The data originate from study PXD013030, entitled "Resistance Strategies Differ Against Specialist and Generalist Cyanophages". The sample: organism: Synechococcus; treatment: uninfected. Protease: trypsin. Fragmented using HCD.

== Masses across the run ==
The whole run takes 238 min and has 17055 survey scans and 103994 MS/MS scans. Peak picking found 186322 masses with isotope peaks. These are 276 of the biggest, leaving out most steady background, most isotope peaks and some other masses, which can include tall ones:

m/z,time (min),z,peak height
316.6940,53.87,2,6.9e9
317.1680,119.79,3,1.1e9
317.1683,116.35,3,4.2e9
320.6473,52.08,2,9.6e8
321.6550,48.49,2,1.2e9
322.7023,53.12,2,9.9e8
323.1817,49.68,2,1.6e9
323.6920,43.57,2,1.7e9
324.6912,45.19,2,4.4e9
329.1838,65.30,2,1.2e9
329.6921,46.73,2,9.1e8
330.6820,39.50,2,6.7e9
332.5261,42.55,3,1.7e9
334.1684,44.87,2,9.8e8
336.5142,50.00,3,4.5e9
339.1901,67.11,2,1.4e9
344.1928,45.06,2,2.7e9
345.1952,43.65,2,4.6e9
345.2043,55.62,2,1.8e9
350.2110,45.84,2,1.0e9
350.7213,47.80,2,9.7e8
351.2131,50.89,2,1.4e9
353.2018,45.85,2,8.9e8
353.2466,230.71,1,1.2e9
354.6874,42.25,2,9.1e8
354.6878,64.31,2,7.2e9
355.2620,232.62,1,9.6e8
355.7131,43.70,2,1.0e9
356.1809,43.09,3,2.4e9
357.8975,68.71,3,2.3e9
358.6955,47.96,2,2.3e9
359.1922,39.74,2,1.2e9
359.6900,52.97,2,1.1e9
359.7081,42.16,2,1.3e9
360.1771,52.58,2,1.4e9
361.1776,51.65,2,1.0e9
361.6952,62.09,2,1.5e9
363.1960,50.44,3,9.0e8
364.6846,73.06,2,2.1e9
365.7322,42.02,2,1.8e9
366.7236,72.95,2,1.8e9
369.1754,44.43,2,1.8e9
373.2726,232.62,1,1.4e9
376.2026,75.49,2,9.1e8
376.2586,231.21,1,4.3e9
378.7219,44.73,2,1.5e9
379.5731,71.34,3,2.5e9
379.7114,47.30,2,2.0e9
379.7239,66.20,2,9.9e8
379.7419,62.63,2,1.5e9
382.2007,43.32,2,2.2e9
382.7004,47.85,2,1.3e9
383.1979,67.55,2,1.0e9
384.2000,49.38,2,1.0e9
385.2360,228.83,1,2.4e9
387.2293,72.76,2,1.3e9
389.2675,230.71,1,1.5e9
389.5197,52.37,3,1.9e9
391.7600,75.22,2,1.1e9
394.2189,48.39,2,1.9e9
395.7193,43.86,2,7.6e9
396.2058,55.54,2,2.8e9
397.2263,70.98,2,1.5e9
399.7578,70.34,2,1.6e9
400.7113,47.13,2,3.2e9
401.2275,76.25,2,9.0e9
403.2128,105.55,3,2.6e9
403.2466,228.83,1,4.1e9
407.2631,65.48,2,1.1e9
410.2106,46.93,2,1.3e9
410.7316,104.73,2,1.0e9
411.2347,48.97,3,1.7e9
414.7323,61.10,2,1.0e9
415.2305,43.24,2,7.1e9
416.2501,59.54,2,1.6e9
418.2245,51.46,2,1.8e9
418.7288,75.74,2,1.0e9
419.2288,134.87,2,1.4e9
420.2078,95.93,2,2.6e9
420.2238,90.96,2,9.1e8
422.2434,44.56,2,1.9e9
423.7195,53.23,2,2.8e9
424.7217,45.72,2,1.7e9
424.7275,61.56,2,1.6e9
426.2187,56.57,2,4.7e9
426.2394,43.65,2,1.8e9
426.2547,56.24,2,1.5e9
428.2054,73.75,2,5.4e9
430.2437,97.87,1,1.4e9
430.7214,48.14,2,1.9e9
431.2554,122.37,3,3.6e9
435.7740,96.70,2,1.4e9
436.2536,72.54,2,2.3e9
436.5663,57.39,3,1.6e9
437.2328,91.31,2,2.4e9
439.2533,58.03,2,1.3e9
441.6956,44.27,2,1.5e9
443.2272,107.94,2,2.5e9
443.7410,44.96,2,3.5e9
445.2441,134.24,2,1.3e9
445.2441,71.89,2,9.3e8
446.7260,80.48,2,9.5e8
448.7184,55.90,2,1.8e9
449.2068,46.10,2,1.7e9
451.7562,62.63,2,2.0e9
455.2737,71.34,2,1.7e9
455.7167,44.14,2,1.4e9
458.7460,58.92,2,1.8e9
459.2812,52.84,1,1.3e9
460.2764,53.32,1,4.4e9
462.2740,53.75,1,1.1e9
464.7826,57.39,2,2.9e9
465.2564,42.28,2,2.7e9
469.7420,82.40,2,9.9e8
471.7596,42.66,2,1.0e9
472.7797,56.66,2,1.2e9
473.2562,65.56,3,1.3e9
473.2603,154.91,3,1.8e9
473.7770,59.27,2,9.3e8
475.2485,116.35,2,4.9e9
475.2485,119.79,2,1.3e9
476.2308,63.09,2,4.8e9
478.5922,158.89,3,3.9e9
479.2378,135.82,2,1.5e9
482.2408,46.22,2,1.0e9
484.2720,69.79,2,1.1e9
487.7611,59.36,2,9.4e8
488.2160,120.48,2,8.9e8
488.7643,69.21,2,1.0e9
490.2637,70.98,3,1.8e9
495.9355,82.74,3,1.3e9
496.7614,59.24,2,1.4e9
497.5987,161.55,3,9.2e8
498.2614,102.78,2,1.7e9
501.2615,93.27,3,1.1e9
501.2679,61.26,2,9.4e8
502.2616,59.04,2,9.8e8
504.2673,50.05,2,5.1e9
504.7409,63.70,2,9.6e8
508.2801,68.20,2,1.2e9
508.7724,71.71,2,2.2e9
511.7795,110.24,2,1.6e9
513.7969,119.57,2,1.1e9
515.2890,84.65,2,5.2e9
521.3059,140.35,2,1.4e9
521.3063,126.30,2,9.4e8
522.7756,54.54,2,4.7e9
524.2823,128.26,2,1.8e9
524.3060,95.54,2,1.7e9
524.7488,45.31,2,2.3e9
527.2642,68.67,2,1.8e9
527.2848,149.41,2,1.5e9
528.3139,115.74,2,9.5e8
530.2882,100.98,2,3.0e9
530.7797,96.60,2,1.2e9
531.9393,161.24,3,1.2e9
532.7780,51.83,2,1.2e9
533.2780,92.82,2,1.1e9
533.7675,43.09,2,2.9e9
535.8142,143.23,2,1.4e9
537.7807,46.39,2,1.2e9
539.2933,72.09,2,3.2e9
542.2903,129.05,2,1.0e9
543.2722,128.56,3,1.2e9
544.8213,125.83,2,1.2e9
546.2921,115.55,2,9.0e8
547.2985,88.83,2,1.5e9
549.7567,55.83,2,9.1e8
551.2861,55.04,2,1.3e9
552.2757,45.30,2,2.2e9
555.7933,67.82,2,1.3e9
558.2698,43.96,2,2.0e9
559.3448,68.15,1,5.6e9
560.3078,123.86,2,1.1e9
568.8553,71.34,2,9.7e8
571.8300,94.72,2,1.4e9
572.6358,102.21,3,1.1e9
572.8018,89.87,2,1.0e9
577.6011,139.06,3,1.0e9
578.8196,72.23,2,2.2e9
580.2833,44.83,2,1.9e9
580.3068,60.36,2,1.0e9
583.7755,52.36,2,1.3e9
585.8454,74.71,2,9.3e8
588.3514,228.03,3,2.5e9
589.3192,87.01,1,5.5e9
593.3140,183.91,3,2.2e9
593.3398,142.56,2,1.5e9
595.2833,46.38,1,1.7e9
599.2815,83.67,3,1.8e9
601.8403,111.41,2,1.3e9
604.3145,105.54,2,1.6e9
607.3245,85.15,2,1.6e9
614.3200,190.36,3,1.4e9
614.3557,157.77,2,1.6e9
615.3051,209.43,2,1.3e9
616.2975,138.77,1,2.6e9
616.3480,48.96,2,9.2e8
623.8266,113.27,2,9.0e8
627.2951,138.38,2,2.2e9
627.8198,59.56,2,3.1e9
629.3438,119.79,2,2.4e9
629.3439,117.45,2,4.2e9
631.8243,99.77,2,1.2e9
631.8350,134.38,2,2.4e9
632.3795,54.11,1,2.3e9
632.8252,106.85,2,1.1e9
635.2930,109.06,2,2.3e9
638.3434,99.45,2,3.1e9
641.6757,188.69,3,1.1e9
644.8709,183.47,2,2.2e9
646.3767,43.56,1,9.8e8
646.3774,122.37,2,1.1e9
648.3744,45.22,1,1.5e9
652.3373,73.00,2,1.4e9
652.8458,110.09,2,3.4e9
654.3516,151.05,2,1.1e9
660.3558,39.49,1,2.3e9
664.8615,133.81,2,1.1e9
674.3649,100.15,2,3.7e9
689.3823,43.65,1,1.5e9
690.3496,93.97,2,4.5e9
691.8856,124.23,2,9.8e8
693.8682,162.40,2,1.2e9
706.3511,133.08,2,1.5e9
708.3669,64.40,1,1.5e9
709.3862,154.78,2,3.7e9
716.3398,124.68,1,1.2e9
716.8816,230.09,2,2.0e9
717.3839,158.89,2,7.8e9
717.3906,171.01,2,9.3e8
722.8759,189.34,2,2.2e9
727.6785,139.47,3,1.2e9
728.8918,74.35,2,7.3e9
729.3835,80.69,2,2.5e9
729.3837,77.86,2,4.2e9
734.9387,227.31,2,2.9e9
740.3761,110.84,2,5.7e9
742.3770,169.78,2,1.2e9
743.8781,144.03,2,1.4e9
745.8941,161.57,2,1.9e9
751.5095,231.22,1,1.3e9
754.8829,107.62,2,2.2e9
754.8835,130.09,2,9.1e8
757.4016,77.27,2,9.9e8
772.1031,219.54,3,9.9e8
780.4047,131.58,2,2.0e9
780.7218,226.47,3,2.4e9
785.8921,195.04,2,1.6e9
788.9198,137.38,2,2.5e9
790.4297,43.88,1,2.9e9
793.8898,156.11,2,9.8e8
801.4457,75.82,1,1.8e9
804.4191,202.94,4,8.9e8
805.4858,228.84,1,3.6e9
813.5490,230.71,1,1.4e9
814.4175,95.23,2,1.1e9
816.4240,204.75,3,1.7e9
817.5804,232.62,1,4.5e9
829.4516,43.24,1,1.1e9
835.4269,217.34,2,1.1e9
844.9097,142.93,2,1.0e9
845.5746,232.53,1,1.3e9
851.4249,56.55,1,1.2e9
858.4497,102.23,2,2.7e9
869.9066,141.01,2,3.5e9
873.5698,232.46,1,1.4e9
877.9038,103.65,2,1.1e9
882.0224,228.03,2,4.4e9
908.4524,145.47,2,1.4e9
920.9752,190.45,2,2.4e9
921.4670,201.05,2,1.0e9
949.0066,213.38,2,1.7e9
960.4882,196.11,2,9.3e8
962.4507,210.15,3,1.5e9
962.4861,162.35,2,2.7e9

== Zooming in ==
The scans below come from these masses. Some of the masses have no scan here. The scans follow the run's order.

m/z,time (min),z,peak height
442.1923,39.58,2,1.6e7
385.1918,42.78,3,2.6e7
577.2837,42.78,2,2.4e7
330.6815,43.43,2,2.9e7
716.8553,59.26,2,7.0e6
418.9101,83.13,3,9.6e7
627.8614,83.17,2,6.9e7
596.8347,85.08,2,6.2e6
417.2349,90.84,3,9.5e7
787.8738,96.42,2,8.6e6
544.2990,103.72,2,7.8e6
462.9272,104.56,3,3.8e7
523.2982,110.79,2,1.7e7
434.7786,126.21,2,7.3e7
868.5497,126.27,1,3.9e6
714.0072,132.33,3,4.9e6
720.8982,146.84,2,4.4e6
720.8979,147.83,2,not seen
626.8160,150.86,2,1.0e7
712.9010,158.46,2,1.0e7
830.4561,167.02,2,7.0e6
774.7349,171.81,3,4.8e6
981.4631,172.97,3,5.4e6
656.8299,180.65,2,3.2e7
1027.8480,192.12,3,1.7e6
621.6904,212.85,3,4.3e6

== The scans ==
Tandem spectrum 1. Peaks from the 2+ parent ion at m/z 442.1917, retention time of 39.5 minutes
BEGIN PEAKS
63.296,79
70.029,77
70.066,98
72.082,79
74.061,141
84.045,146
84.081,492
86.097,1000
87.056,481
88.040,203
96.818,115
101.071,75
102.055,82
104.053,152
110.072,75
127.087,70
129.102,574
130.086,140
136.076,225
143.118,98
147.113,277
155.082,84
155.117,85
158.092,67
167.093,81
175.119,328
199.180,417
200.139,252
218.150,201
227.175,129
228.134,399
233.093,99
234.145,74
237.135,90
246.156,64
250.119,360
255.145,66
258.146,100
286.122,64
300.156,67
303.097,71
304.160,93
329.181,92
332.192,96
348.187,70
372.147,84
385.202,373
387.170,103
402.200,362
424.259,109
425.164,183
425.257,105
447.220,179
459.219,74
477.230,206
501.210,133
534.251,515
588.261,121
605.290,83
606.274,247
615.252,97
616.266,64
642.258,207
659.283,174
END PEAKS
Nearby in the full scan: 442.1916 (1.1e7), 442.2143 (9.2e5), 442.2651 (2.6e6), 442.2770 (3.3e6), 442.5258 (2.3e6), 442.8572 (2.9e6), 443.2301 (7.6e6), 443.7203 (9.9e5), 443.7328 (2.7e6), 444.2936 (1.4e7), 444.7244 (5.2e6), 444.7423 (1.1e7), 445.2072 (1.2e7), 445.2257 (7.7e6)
Proposed peptide: NYEENSK
Posterior probability: 0.99
Peak identities: 147.113 is y1, 234.145 is y2, 348.187 is y3, 477.230 is y4, 606.274 is y5, 129.102 is y1-H2O, 130.086 is y1-NH3, 459.219 is y4-H2O, 588.261 is y5-H2O, 87.056 is a1, 250.119 is a2, 84.045 is E-H2O immonium, 84.081 is K-NH3 immonium, 102.055 is E immonium, 136.076 is Y immonium

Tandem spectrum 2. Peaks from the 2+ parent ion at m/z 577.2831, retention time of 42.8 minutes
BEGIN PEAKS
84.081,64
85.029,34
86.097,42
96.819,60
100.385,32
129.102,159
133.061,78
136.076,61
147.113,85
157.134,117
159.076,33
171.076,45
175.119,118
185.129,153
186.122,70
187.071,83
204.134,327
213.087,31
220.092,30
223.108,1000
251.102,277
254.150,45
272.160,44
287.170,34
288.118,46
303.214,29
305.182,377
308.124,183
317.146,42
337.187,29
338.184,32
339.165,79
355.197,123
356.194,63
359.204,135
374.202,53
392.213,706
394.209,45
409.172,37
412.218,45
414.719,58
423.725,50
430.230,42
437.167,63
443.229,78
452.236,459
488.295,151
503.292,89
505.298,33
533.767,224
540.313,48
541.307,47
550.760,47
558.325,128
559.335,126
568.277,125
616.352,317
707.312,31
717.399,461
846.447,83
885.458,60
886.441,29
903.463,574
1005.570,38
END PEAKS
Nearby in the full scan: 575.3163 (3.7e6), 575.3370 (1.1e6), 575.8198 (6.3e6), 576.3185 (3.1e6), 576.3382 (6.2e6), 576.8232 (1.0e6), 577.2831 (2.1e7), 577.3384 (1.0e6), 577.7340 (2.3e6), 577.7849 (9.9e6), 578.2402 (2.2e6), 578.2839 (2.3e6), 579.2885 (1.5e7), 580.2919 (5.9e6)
Proposed peptide: SYGETGAGQKR
Posterior probability: 0.99
Peak identities: 175.119 is y1, 303.214 is y2, 488.295 is y4, 559.335 is y5, 616.352 is y6, 717.399 is y7, 359.204 is y7 2+, 846.447 is y8, 423.725 is y8 2+, 903.463 is y9, 452.236 is y9 2+, 533.767 is y10 2+, 251.102 is b2, 308.124 is b3, 437.167 is b4, 414.719 is y8-H2O 2+, 885.458 is y9-H2O, 886.441 is y9-NH3, 443.229 is y9-H2O 2+, 223.108 is a2, 409.172 is a4, 568.277 is prec-H2O 2+, 159.076 is internal TG, 187.071 is internal GE, 288.118 is internal GET, 84.081 is K-NH3 immonium, 136.076 is Y immonium

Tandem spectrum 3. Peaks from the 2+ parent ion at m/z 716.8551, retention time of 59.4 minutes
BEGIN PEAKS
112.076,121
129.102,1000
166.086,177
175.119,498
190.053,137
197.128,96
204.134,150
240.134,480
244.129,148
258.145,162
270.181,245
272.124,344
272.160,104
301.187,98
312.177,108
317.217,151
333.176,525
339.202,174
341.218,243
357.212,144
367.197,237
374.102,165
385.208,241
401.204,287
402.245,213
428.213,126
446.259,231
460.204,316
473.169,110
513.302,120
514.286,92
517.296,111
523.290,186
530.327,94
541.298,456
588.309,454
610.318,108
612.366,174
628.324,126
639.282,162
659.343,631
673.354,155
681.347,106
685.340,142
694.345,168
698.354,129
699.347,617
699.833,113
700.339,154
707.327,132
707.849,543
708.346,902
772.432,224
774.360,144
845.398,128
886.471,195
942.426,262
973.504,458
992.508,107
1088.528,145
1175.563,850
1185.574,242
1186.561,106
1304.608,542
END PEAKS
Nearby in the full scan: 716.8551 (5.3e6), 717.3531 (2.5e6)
Proposed peptide: KESDSNLAGENIR
Posterior probability: 0.99
Peak identities: 175.119 is y1, 402.245 is y3, 588.309 is y5, 659.343 is y6, 772.432 is y7, 886.471 is y8, 973.504 is y9, 1088.528 is y10, 1175.563 is y11, 1304.608 is y12, 258.145 is b2, 460.204 is b4, 774.360 is b7, 845.398 is b8, 240.134 is b2-H2O, 707.849 is prec-H2O 2+, 708.346 is prec-NH3 2+

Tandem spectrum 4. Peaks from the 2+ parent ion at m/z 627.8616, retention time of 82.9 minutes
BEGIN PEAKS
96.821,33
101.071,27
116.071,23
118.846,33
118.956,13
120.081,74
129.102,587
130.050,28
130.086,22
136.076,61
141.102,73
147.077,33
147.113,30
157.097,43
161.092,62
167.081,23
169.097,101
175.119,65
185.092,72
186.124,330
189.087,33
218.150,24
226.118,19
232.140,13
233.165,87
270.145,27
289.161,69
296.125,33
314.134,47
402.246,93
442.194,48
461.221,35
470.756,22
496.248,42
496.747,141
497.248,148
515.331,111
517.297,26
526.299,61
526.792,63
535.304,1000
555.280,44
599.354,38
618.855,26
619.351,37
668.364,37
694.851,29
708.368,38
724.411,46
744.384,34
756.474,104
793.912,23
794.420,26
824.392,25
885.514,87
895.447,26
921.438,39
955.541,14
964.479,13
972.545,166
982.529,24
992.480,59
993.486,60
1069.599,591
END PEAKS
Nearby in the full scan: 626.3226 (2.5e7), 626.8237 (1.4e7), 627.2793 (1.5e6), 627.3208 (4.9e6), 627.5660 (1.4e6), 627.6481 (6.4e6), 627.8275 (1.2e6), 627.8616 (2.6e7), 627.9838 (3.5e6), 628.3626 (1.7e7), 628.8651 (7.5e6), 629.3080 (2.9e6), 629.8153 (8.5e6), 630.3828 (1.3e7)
Proposed peptide: GKPSEQLLINR
Posterior probability: 0.99
Peak identities: 175.119 is y1, 289.161 is y2, 402.246 is y3, 515.331 is y4, 756.474 is y6, 885.514 is y7, 972.545 is y8, 1069.599 is y9, 535.304 is y9 2+, 599.354 is y10 2+, 186.124 is b2, 526.299 is y9-H2O 2+, 526.792 is y9-NH3 2+, 169.097 is b2-NH3, 618.855 is prec-H2O 2+, 619.351 is prec-NH3 2+, 157.097 is internal PS-CO, 167.081 is internal PS-H2O, 185.092 is internal PS, 296.125 is internal PSE-H2O, 314.134 is internal PSE, 442.194 is internal PSEQ, 555.280 is internal PSEQL, 668.364 is internal PSEQLL, 101.071 is Q immonium

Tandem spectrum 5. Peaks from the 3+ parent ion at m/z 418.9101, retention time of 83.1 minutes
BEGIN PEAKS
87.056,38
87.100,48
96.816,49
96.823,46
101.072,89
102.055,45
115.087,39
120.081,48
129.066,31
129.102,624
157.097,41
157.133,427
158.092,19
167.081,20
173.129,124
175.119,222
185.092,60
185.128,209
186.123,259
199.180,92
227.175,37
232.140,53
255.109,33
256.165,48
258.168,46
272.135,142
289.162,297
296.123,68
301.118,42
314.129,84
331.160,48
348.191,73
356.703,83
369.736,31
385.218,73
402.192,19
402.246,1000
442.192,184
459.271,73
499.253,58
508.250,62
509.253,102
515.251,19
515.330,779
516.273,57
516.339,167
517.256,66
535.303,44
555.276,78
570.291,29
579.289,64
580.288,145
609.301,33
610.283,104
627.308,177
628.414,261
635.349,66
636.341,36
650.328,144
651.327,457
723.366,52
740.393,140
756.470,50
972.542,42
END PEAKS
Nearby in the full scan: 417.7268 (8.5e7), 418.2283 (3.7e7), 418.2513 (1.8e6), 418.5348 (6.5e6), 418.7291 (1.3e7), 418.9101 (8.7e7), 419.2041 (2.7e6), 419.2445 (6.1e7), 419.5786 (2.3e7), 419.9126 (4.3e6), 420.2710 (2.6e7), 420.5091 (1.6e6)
The same neutral mass as scan 4, at another charge and at about the same time. Shared peaks include scan 4's b2, y1, y2, y3, y4, y6, y8 and y9 2+.
Proposed peptide: GKPSEQLLINR
Posterior probability: 0.98
Peak identities: 175.119 is y1, 289.162 is y2, 402.246 is y3, 515.330 is y4, 258.168 is y4 2+, 628.414 is y5, 756.470 is y6, 972.542 is y8, 535.303 is y9 2+, 186.123 is b2, 499.253 is b5, 627.308 is b6, 740.393 is b7, 158.092 is y1-NH3, 272.135 is y2-NH3, 385.218 is y3-NH3, 609.301 is b6-H2O, 610.283 is b6-NH3, 723.366 is b7-NH3, 157.097 is internal PS-CO, 167.081 is internal PS-H2O, 185.092 is internal PS, 199.180 is internal LL-CO, 227.175 is internal LL, 442.192 is internal PSEQ, 555.276 is internal PSEQL, 87.056 is N immonium, 101.072 is Q immonium, 102.055 is E immonium
Probably mixed in: ALAAFEGR, charge 2, m/z 417.73; its peaks: 185.128 is b2, 232.140 is y2, 256.165 is b3, 508.250 is y4, 579.289 is y5, 650.328 is y6

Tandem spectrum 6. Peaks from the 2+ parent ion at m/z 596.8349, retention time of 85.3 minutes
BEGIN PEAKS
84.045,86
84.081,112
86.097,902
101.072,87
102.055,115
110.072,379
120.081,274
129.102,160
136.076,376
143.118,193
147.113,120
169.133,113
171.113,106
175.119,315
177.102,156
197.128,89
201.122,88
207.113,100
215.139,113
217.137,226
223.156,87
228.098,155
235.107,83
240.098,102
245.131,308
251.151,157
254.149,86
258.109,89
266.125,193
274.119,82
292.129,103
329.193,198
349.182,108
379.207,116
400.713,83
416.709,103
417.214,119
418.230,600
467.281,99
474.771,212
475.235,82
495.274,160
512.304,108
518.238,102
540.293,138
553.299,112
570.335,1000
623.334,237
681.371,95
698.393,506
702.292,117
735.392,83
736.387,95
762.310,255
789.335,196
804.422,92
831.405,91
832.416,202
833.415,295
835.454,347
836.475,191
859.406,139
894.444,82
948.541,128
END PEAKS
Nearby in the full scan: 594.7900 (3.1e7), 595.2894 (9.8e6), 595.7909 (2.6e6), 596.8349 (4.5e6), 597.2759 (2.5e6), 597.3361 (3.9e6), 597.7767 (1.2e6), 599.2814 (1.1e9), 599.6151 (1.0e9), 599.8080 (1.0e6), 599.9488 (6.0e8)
Proposed peptide: IMIHQPLGGAR
Posterior probability: 0.99
Peak identities: 175.119 is y1, 570.335 is y6, 698.393 is y7, 835.454 is y8, 418.230 is y8 2+, 948.541 is y9, 474.771 is y9 2+, 540.293 is y10 2+, 245.131 is b2, 495.274 is b4, 623.334 is b5, 681.371 is y7-NH3, 217.137 is a2, 467.281 is a4, 143.118 is internal LG-CO, 171.113 is internal LG, 223.156 is internal IH-CO, 251.151 is internal IH, 266.125 is internal HQ, 379.207 is internal IHQ, 84.045 is Q-NH3 immonium, 86.097 is L/I immonium, 101.072 is Q immonium, 110.072 is H immonium

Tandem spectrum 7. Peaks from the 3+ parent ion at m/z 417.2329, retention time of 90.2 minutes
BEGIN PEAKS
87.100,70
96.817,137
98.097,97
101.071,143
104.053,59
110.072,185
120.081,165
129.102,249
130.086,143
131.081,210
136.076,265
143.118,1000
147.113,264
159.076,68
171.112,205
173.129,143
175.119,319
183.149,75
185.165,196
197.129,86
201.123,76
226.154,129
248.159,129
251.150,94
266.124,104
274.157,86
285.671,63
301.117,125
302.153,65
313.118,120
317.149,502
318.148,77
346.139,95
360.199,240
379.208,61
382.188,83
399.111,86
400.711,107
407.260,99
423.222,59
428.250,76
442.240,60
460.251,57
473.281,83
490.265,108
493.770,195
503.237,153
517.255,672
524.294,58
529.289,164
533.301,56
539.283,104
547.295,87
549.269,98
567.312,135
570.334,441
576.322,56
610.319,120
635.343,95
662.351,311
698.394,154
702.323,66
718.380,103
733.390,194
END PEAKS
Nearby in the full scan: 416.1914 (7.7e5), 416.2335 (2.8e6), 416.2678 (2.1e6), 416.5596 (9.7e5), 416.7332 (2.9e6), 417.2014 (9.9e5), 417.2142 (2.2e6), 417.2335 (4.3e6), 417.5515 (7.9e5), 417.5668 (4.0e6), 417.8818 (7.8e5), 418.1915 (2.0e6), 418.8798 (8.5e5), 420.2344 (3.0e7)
Against scan 6, this peptide measures about 57.02 Da heavier. Shared peaks include that scan's y1, y6 and y7. Shifted by that mass: that scan's b2 to 302.153.
Proposed peptide: (cam)-IMIHQPLGGAR
Posterior probability: 0.80
Competing matches: other, probability 0.20
Peak identities: 175.119 is y1, 360.199 is y4, 473.281 is y5, 570.334 is y6, 285.671 is y6 2+, 698.394 is y7, 171.112 is b1, 302.153 is b2, 143.118 is a1, 274.157 is a2, 379.208 is internal IHQ, 382.188 is internal MIH, 101.071 is Q immonium, 104.053 is M immonium, 110.072 is H immonium

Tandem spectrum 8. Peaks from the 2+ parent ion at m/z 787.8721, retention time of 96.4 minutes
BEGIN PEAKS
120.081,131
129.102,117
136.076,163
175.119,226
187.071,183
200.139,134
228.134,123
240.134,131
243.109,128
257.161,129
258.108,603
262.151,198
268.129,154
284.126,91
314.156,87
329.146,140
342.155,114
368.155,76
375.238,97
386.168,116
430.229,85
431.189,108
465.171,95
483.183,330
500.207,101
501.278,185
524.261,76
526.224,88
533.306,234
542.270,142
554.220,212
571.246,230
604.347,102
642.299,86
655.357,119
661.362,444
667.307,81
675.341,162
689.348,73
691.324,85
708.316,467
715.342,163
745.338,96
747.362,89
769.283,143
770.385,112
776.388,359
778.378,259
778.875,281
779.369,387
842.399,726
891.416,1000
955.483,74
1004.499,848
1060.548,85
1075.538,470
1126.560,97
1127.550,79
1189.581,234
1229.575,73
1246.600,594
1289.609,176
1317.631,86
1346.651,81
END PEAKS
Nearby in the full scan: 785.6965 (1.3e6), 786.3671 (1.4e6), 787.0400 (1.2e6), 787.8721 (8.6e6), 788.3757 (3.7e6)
Proposed peptide: ADAAGNALDDGAGTISR
Posterior probability: 0.99
Peak identities: 175.119 is y1, 262.151 is y2, 375.238 is y3, 533.306 is y5, 604.347 is y6, 661.362 is y7, 776.388 is y8, 891.416 is y9, 1004.499 is y10, 1075.538 is y11, 1189.581 is y12, 1246.600 is y13, 1317.631 is y14, 187.071 is b2, 258.108 is b3, 329.146 is b4, 386.168 is b5, 500.207 is b6, 571.246 is b7, 1229.575 is y13-NH3, 368.155 is b5-H2O, 483.183 is b6-NH3, 554.220 is b7-NH3, 667.307 is b8-NH3, 778.875 is prec-H2O 2+, 243.109 is internal AGN, 779.369 is prec-H2O 2+ M+1

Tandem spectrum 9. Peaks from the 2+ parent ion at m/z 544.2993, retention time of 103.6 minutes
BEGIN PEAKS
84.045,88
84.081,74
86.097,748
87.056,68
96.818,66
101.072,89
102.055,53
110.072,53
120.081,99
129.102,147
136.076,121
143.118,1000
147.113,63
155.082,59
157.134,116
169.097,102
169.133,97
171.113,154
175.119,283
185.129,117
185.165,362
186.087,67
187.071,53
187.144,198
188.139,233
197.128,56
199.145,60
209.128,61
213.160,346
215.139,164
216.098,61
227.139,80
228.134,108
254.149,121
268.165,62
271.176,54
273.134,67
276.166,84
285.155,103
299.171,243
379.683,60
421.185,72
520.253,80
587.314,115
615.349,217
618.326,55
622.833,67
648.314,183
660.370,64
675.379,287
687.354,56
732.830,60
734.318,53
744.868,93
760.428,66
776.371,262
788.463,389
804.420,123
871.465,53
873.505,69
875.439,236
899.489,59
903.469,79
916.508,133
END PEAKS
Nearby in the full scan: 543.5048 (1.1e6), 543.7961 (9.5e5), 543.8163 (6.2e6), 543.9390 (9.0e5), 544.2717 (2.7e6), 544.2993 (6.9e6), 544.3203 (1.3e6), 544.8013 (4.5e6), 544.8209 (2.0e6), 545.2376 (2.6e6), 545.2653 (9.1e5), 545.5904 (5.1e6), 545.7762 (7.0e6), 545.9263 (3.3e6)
Proposed peptide: VLVQQVMDR
Posterior probability: 0.99
Peak identities: 175.119 is y1, 421.185 is y3, 520.253 is y4, 648.314 is y5, 776.371 is y6, 875.439 is y7, 213.160 is b2, 379.683 is y6-H2O 2+, 185.165 is a2, 84.045 is Q-NH3 immonium, 86.097 is L/I immonium, 101.072 is Q immonium

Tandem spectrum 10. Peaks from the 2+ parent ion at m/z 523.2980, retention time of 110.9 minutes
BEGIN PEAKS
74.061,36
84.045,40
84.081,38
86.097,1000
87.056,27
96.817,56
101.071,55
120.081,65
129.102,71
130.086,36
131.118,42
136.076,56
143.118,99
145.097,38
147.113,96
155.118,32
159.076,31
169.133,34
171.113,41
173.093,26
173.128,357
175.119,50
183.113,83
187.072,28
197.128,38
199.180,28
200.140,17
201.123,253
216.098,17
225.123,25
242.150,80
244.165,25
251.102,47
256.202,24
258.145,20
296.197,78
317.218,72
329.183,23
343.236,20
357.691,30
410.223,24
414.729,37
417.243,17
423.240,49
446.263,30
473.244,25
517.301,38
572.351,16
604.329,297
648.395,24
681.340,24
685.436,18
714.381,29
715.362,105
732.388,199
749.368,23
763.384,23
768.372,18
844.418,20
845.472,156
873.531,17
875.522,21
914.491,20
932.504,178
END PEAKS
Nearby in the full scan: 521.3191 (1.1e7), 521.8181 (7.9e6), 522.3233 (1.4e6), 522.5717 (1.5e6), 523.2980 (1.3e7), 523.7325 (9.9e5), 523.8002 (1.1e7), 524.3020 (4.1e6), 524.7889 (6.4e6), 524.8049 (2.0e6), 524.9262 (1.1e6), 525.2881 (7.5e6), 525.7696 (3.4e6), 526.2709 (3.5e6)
Proposed peptide: LSLQSAEGLK
Posterior probability: 0.99
Peak identities: 147.113 is y1, 317.218 is y3, 446.263 is y4, 517.301 is y5, 604.329 is y6, 732.388 is y7, 845.472 is y8, 423.240 is y8 2+, 932.504 is y9, 201.123 is b2, 129.102 is y1-H2O, 130.086 is y1-NH3, 714.381 is y7-H2O, 715.362 is y7-NH3, 357.691 is y7-H2O 2+, 414.729 is y8-NH3 2+, 914.491 is y9-H2O, 183.113 is b2-H2O, 296.197 is b3-H2O, 173.128 is a2, 143.118 is internal GL-CO, 159.076 is internal SA, 171.113 is internal GL, 187.072 is internal EG, 216.098 is internal QS, 242.150 is internal LQ, 329.183 is internal SLQ, 84.045 is E-H2O immonium, 84.081 is K-NH3 immonium, 86.097 is L/I immonium, 101.071 is Q immonium

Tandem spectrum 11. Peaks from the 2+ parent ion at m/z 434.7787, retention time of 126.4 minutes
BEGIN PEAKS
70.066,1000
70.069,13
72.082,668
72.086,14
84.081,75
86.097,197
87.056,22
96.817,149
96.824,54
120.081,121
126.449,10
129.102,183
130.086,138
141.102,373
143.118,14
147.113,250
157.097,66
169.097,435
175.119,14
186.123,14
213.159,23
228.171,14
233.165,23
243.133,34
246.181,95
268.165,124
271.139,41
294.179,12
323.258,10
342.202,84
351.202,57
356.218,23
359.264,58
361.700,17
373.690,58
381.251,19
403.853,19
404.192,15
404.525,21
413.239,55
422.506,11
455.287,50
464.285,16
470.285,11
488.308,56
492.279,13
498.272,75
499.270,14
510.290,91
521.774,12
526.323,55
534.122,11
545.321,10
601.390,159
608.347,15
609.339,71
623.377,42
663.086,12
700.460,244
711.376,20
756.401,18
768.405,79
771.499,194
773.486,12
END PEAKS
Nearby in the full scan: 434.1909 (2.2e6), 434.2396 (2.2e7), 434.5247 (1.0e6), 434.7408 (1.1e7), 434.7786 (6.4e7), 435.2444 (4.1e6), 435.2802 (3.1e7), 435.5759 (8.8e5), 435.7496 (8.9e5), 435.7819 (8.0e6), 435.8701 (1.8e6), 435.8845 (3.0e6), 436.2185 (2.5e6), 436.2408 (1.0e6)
Proposed peptide: PAVLELVK
Posterior probability: 0.99
Peak identities: 147.113 is y1, 246.181 is y2, 359.264 is y3, 488.308 is y4, 601.390 is y5, 700.460 is y6, 771.499 is y7, 169.097 is b2, 268.165 is b3, 381.251 is b4, 510.290 is b5, 623.377 is b6, 129.102 is y1-H2O, 130.086 is y1-NH3, 228.171 is y2-H2O, 492.279 is b5-H2O, 141.102 is a2, 213.159 is internal VL, 243.133 is internal LE, 342.202 is internal VLE, 356.218 is internal LEL, 413.239 is internal AVLE, 455.287 is internal VLEL, 70.066 is P immonium, 72.082 is V immonium, 84.081 is K-NH3 immonium, 86.097 is L/I immonium

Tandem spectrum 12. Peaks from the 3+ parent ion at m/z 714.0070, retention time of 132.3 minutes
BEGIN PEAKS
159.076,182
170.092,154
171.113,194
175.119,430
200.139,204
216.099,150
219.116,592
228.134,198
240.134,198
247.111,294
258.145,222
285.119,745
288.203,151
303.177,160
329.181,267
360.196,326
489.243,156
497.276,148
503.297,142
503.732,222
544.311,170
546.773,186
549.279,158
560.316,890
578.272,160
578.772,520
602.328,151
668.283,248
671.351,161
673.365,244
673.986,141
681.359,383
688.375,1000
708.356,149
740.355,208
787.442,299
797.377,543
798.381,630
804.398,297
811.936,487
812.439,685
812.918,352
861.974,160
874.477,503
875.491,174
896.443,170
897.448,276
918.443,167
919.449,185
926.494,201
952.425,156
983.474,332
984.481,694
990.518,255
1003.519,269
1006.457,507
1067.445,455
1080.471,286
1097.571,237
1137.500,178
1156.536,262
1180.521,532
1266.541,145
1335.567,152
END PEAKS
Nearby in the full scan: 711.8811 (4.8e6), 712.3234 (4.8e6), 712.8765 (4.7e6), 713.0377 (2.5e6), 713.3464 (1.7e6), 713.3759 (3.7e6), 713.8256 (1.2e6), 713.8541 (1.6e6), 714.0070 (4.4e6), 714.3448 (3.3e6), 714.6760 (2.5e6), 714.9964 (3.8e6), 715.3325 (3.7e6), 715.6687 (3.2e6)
Proposed peptide: SASRFPSASDMESVQGSIQR
Posterior probability: 0.99
Peak identities: 175.119 is y1, 303.177 is y2, 503.297 is y4, 560.316 is y5, 688.375 is y6, 787.442 is y7, 874.477 is y8, 1003.519 is y9, 159.076 is b2, 549.279 is b5, 804.398 is b8, 1006.457 is b10, 503.732 is b10 2+, 1137.500 is b11, 1266.541 is b12, 671.351 is y6-NH3, 1335.567 is b13-H2O, 668.283 is b13-H2O 2+, 240.134 is internal GSI-H2O, 258.145 is internal GSI, 329.181 is internal SIQ

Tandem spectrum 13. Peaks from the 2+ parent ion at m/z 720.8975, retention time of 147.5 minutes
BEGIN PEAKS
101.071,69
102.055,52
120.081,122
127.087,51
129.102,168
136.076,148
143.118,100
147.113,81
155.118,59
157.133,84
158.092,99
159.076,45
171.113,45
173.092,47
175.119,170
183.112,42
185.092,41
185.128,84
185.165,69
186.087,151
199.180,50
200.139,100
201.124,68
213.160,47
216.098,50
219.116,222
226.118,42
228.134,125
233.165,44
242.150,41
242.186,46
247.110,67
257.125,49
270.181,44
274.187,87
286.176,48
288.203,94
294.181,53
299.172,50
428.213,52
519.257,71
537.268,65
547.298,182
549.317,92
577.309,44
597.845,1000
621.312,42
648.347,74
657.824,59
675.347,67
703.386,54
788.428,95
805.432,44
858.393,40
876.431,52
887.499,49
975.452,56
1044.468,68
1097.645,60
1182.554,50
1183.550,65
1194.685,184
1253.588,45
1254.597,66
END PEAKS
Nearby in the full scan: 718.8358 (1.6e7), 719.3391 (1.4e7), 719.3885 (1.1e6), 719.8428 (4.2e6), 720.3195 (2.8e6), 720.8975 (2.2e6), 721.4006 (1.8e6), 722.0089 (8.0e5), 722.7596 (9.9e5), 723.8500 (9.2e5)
Proposed peptide: M(ox)VPPLVISANEVR
Posterior probability: 0.99
Peak identities: 175.119 is y1, 274.187 is y2, 675.347 is y6, 788.428 is y7, 887.499 is y8, 1097.645 is y10, 549.317 is y10 2+, 1194.685 is y11, 597.845 is y11 2+, 247.110 is b2, 158.092 is y1-NH3, 183.112 is b2-CH4SO, 219.116 is a2, 294.181 is internal VPP, 102.055 is E immonium

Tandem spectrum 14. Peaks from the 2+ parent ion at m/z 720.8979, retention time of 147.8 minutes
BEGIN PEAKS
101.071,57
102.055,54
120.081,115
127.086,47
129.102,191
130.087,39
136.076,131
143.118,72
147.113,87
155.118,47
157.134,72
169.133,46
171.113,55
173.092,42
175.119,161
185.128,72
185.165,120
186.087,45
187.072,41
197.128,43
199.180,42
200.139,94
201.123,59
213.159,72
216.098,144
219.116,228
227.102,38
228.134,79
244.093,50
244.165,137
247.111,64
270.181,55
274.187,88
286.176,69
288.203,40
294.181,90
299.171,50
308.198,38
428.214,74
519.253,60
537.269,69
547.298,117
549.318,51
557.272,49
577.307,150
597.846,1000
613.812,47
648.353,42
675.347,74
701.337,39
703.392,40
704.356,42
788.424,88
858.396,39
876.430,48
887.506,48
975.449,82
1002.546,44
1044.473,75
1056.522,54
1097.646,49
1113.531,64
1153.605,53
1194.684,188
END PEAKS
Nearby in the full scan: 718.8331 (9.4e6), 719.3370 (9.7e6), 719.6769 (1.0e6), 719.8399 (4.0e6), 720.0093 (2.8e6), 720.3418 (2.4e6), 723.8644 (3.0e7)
Same precursor as scan 13 and at about the same time. Shared peaks include scan 13's b2, y1, y2, y6, y7, y10 2+, y11 and y11 2+.
Proposed peptide: M(ox)VPPLVISANEVR
Posterior probability: 0.99
Peak identities: 175.119 is y1, 274.187 is y2, 675.347 is y6, 788.424 is y7, 549.318 is y10 2+, 1194.684 is y11, 597.846 is y11 2+, 247.111 is b2, 219.116 is a2, 294.181 is internal VPP, 308.198 is internal PPL, 102.055 is E immonium

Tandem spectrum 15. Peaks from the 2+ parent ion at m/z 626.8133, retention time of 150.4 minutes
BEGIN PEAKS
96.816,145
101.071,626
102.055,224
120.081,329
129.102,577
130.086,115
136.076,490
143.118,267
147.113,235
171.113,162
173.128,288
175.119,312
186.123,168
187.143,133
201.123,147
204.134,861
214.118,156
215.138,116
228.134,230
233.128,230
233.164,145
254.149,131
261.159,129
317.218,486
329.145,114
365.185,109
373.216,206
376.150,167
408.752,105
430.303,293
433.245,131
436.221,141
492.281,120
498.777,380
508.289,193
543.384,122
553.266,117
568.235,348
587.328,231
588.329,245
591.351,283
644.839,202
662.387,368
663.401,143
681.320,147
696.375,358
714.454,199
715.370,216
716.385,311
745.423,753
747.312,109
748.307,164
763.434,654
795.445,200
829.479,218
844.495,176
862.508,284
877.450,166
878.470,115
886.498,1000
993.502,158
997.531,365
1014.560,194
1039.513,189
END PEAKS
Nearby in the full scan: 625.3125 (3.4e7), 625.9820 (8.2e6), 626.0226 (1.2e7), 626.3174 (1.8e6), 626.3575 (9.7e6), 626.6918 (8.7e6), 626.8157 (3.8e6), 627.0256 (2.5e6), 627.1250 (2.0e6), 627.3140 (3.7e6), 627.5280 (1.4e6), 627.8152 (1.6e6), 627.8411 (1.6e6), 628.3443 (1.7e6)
Proposed peptide: VNDEVFLAMSK
Posterior probability: 0.90
Peak identities: 147.113 is y1, 365.185 is y3, 436.221 is y4, 696.375 is y6, 795.445 is y7, 1039.513 is y9, 214.118 is b2, 329.145 is b3, 129.102 is y1-H2O, 130.086 is y1-NH3, 186.123 is a2, 102.055 is E immonium, 120.081 is F immonium

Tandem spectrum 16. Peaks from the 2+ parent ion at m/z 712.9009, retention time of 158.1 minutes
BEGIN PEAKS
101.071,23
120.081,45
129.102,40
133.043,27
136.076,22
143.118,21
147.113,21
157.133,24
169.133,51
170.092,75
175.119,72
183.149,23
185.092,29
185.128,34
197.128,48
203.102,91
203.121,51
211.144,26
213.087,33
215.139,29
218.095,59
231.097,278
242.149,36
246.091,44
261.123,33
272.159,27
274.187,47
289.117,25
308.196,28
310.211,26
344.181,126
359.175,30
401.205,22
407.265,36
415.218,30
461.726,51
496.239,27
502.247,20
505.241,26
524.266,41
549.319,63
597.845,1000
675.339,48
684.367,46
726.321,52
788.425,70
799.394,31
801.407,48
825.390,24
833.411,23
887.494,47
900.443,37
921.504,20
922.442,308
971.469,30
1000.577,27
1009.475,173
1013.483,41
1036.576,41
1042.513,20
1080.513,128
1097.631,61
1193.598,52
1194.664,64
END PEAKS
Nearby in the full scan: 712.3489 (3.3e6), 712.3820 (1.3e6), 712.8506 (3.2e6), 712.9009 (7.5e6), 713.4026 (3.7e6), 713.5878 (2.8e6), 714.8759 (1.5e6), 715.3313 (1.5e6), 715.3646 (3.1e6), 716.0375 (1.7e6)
Compared with scan 13, this peptide measures about 15.99 Da lighter. Recurring here: that scan's y1, y2, y6, y7, y8, y10, y10 2+ and y11 2+.
Proposed peptide: MVPPLVISANEVR
Posterior probability: 0.99
Peak identities: 175.119 is y1, 274.187 is y2, 675.339 is y6, 788.425 is y7, 887.494 is y8, 1000.577 is y9, 1097.631 is y10, 549.319 is y10 2+, 597.845 is y11 2+, 203.121 is a2, 272.159 is internal ISA, 308.196 is internal PPL, 310.211 is internal PLV, 407.265 is internal VPPL
Probably mixed in: TELASPVSDFMAR, charge 2, m/z 712.35; its peaks: 231.097 is b2, 344.181 is b3, 415.218 is b4, 502.247 is b5, 524.266 is y4, 726.321 is y6, 825.390 is y7, 922.442 is y8, 1009.475 is y9, 1080.513 is y10, 1193.598 is y11

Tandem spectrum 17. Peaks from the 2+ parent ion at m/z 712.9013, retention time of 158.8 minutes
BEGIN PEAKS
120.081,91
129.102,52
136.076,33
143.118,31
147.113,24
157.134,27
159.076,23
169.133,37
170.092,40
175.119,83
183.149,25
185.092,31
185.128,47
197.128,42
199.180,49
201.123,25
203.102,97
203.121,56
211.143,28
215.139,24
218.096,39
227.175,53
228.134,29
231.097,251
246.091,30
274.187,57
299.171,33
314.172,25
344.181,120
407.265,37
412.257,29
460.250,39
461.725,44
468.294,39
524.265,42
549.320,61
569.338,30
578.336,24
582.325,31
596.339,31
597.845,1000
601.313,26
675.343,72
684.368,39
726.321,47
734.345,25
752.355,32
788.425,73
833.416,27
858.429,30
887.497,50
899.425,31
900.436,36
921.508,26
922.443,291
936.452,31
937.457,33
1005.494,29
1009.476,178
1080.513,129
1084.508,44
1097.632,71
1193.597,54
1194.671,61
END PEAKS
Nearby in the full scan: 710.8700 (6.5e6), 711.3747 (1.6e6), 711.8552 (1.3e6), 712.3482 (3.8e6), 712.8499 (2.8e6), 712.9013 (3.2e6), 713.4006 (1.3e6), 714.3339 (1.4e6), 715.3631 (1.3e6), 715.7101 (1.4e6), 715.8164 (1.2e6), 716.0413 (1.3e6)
The same precursor as scan 16. Recurring here: that scan's y1, y2, y6, y7, y8, y10, y10 2+ and y11 2+.
Proposed peptide: MVPPLVISANEVR
Posterior probability: 0.99
Peak identities: 175.119 is y1, 274.187 is y2, 675.343 is y6, 788.425 is y7, 887.497 is y8, 1097.632 is y10, 549.320 is y10 2+, 597.845 is y11 2+, 203.121 is a2, 407.265 is internal VPPL
Probably mixed in: TELASPVSDFMAR, charge 2, m/z 712.35; its peaks: 231.097 is b2, 344.181 is b3, 524.265 is y4, 726.321 is y6, 900.436 is b9, 922.443 is y8, 1009.476 is y9, 1080.513 is y10, 1193.597 is y11

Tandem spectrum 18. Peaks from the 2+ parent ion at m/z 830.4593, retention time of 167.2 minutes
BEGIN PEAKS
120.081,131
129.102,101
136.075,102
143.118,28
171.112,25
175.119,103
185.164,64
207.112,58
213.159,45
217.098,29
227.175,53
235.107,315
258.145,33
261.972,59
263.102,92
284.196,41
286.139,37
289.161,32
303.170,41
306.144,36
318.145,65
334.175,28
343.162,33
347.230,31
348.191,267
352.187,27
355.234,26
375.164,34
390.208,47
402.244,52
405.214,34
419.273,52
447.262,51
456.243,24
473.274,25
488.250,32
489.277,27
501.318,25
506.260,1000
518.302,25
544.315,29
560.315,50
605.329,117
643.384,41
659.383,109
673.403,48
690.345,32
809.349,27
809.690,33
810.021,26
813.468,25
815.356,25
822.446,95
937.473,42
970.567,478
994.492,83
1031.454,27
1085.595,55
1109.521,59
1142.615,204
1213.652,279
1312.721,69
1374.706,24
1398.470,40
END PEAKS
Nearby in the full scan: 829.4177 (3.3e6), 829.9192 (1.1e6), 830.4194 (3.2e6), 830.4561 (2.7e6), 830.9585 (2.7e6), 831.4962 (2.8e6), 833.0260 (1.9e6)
Proposed peptide: YALVAGDPSILAVNTR
Posterior probability: 0.99
Peak identities: 175.119 is y1, 390.208 is y3, 489.277 is y4, 560.315 is y5, 673.403 is y6, 970.567 is y9, 1085.595 is y10, 1142.615 is y11, 1213.652 is y12, 1312.721 is y13, 235.107 is b2, 348.191 is b3, 447.262 is b4, 518.302 is b5, 690.345 is b7, 217.098 is b2-H2O, 207.112 is a2, 143.118 is internal VA-CO, 171.112 is internal VA, 185.164 is internal LV-CO, 213.159 is internal LV, 227.175 is internal IL, 284.196 is internal ALV, 343.162 is internal VAGD, 355.234 is internal ALVA, 136.075 is Y immonium

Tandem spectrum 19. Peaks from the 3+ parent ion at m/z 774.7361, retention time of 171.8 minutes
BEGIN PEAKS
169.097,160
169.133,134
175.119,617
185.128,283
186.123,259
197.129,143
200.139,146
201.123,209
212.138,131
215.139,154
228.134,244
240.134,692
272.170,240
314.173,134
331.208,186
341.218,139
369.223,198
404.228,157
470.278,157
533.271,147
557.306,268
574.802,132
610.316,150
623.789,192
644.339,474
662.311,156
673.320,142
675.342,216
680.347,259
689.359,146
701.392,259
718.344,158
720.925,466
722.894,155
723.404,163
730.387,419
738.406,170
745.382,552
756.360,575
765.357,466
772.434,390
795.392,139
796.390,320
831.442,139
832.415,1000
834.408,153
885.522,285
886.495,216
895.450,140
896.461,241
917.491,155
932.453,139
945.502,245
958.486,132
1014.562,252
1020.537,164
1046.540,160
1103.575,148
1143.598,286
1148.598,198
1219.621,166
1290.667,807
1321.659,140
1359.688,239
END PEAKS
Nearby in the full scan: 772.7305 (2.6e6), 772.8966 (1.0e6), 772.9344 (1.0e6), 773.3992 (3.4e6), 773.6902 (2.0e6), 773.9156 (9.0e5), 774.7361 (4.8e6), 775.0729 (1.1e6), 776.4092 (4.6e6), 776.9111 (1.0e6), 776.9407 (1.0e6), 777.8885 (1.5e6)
Proposed peptide: LAELLDHLDQAGTLSTSSTPRP
Posterior probability: 0.99
Peak identities: 272.170 is y2, 369.223 is y3, 470.278 is y4, 557.306 is y5, 644.339 is y6, 745.382 is y7, 832.415 is y8, 945.502 is y9, 1046.540 is y10, 1103.575 is y11, 834.408 is y16 2+, 185.128 is b2, 314.173 is b3, 1020.537 is b9, 1148.598 is b10, 574.802 is b10 2+, 1219.621 is b11, 610.316 is b11 2+, 689.359 is b13 2+, 1359.688 is b13-H2O, 680.347 is b13-H2O 2+

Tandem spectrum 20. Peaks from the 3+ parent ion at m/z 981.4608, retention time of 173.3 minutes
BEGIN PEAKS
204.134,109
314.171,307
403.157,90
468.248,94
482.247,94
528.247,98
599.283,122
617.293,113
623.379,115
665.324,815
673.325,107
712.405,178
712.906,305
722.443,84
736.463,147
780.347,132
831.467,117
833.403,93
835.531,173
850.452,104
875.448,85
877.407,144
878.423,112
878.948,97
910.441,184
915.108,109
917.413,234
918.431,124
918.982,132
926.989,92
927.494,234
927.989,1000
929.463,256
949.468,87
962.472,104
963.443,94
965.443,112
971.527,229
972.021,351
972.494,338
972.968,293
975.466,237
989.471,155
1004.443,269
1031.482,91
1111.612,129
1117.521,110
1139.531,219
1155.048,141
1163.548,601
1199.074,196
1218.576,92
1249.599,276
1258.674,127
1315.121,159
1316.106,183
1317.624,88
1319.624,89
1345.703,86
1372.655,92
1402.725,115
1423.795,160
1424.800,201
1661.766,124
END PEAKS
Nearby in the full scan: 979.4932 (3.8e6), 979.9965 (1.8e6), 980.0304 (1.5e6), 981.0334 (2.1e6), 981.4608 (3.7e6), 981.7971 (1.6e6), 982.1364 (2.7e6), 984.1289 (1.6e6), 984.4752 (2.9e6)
Proposed peptide: EALMTAPNHPWVFETTLSHDPGSNYK
Posterior probability: 0.90
Peak identities: 665.324 is y6, 780.347 is y7, 917.413 is y8, 1004.443 is y9, 1117.521 is y10, 1218.576 is y11, 1319.624 is y12, 989.471 is y17 2+, 1163.548 is y20 2+, 1199.074 is y21 2+, 1249.599 is y22 2+, 1315.121 is y23 2+, 314.171 is b3, 617.293 is b6, 965.443 is b9, 1139.531 is b20 2+, 1155.048 is y20-NH3 2+, 528.247 is b5-H2O, 599.283 is b6-H2O, 975.466 is prec-H2O 3+

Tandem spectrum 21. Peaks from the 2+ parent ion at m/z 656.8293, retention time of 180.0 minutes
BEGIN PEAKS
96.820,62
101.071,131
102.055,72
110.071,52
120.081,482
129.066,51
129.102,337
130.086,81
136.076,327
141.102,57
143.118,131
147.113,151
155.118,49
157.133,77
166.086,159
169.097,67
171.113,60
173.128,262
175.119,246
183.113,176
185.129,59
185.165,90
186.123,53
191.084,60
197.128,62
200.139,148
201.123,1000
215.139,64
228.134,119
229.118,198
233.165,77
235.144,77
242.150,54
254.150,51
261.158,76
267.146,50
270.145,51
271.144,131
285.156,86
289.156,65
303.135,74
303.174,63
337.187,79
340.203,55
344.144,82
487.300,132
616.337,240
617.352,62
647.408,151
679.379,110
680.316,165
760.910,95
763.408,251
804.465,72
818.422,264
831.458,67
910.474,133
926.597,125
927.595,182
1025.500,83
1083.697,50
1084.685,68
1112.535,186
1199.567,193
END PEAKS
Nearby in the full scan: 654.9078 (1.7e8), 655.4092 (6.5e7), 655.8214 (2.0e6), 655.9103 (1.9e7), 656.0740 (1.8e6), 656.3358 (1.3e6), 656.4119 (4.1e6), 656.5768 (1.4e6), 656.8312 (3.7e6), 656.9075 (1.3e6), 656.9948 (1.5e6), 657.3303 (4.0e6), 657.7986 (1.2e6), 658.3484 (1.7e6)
Proposed peptide: ISSDFFEALQR
Posterior probability: 0.99
Peak identities: 175.119 is y1, 303.174 is y2, 487.300 is y4, 616.337 is y5, 763.408 is y6, 910.474 is y7, 1025.500 is y8, 1112.535 is y9, 1199.567 is y10, 201.123 is b2, 183.113 is b2-H2O, 270.145 is b3-H2O, 173.128 is a2, 157.133 is internal AL-CO, 185.129 is internal AL, 242.150 is internal LQ, 101.071 is Q immonium, 102.055 is E immonium, 120.081 is F immonium

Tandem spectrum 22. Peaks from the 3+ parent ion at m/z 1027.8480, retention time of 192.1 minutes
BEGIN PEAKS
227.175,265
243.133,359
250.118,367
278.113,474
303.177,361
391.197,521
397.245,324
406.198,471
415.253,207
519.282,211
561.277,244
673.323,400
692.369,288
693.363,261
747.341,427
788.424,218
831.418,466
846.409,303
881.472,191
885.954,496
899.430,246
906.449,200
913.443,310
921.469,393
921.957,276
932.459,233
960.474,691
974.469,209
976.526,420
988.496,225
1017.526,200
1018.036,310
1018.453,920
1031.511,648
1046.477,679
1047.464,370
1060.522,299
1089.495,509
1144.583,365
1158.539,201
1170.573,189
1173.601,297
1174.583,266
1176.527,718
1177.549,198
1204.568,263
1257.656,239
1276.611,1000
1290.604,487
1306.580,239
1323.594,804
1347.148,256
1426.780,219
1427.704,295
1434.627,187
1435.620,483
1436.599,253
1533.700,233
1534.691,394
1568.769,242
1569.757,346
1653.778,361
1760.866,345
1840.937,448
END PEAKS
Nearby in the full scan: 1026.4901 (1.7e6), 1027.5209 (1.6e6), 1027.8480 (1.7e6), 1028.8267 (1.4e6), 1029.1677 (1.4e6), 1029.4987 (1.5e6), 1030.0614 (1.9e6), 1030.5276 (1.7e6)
Proposed peptide: LLSTIPDHVAELHPSFYLPSSEDLDQR at M+2
Posterior probability: 0.90
Peak identities: 303.177 is y2, 1046.477 is y9, 1653.778 is y14, 1170.573 is y20 2+, 1276.611 is y22 2+, 227.175 is b2, 415.253 is b4, 1426.780 is b13, 1017.526 is b18 2+, 397.245 is b4-H2O, 1018.036 is b18 2+ M+1

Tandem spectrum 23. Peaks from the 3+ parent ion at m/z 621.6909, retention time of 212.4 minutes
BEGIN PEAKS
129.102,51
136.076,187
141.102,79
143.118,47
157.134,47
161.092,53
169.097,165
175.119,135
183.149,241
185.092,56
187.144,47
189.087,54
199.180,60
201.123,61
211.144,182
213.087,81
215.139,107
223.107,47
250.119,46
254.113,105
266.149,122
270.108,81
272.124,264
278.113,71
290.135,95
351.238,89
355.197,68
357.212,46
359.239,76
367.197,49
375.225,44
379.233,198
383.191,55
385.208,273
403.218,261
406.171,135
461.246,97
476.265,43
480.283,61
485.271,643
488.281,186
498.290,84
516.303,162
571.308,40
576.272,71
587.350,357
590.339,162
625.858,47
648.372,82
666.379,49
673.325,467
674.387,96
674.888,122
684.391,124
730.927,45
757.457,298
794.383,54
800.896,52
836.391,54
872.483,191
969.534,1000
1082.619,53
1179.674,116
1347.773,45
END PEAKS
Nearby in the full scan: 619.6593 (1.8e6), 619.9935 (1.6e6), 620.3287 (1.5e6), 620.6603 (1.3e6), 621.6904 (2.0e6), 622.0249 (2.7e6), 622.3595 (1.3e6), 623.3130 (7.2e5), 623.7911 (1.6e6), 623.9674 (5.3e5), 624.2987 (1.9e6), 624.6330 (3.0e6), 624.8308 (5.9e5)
Proposed peptide: STTLIPAPLPDGIVEAIR
Posterior probability: 0.99
Peak identities: 175.119 is y1, 359.239 is y3, 488.281 is y4, 587.350 is y5, 757.457 is y7, 379.233 is y7 2+, 872.483 is y8, 969.534 is y9, 485.271 is y9 2+, 1082.619 is y10, 1179.674 is y11, 590.339 is y11 2+, 625.858 is y12 2+, 1347.773 is y13, 674.387 is y13 2+, 730.927 is y14 2+, 189.087 is b2, 290.135 is b3, 403.218 is b4, 516.303 is b5, 684.391 is b7, 476.265 is y9-H2O 2+, 272.124 is b3-H2O, 385.208 is b4-H2O, 498.290 is b5-H2O, 666.379 is b7-H2O, 161.092 is a2, 375.225 is a4, 141.102 is internal PA-CO, 169.097 is internal PA, 183.149 is internal IP-CO, 185.092 is internal PD-CO, 187.144 is internal TL-CO, 211.144 is internal IP, 213.087 is internal PD, 215.139 is internal TL, 266.149 is internal PAP, 270.108 is internal PDG, 383.191 is internal LPDG, 674.888 is y13 2+ M+1

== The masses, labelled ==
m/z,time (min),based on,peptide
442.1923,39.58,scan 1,NYEENSK
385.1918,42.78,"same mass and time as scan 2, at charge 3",SYGETGAGQKR
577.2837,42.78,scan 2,SYGETGAGQKR
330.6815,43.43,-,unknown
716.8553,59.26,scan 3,KESDSNLAGENIR
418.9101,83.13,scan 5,GKPSEQLLINR
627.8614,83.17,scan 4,GKPSEQLLINR
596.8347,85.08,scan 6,IMIHQPLGGAR
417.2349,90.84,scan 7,(cam)-IMIHQPLGGAR (uncertain)
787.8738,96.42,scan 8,ADAAGNALDDGAGTISR
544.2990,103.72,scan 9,VLVQQVMDR
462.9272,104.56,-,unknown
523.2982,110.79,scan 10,LSLQSAEGLK
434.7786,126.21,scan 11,PAVLELVK
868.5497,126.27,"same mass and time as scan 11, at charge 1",PAVLELVK
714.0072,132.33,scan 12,SASRFPSASDMESVQGSIQR
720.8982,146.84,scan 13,M(ox)VPPLVISANEVR
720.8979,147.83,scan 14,M(ox)VPPLVISANEVR
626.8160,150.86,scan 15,VNDEVFLAMSK
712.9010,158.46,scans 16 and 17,MVPPLVISANEVR
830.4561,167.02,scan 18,YALVAGDPSILAVNTR
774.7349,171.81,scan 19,LAELLDHLDQAGTLSTSSTPRP
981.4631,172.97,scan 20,EALMTAPNHPWVFETTLSHDPGSNYK
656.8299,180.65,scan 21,ISSDFFEALQR
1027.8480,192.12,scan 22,LLSTIPDHVAELHPSFYLPSSEDLDQR at M+2
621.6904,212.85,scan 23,STTLIPAPLPDGIVEAIR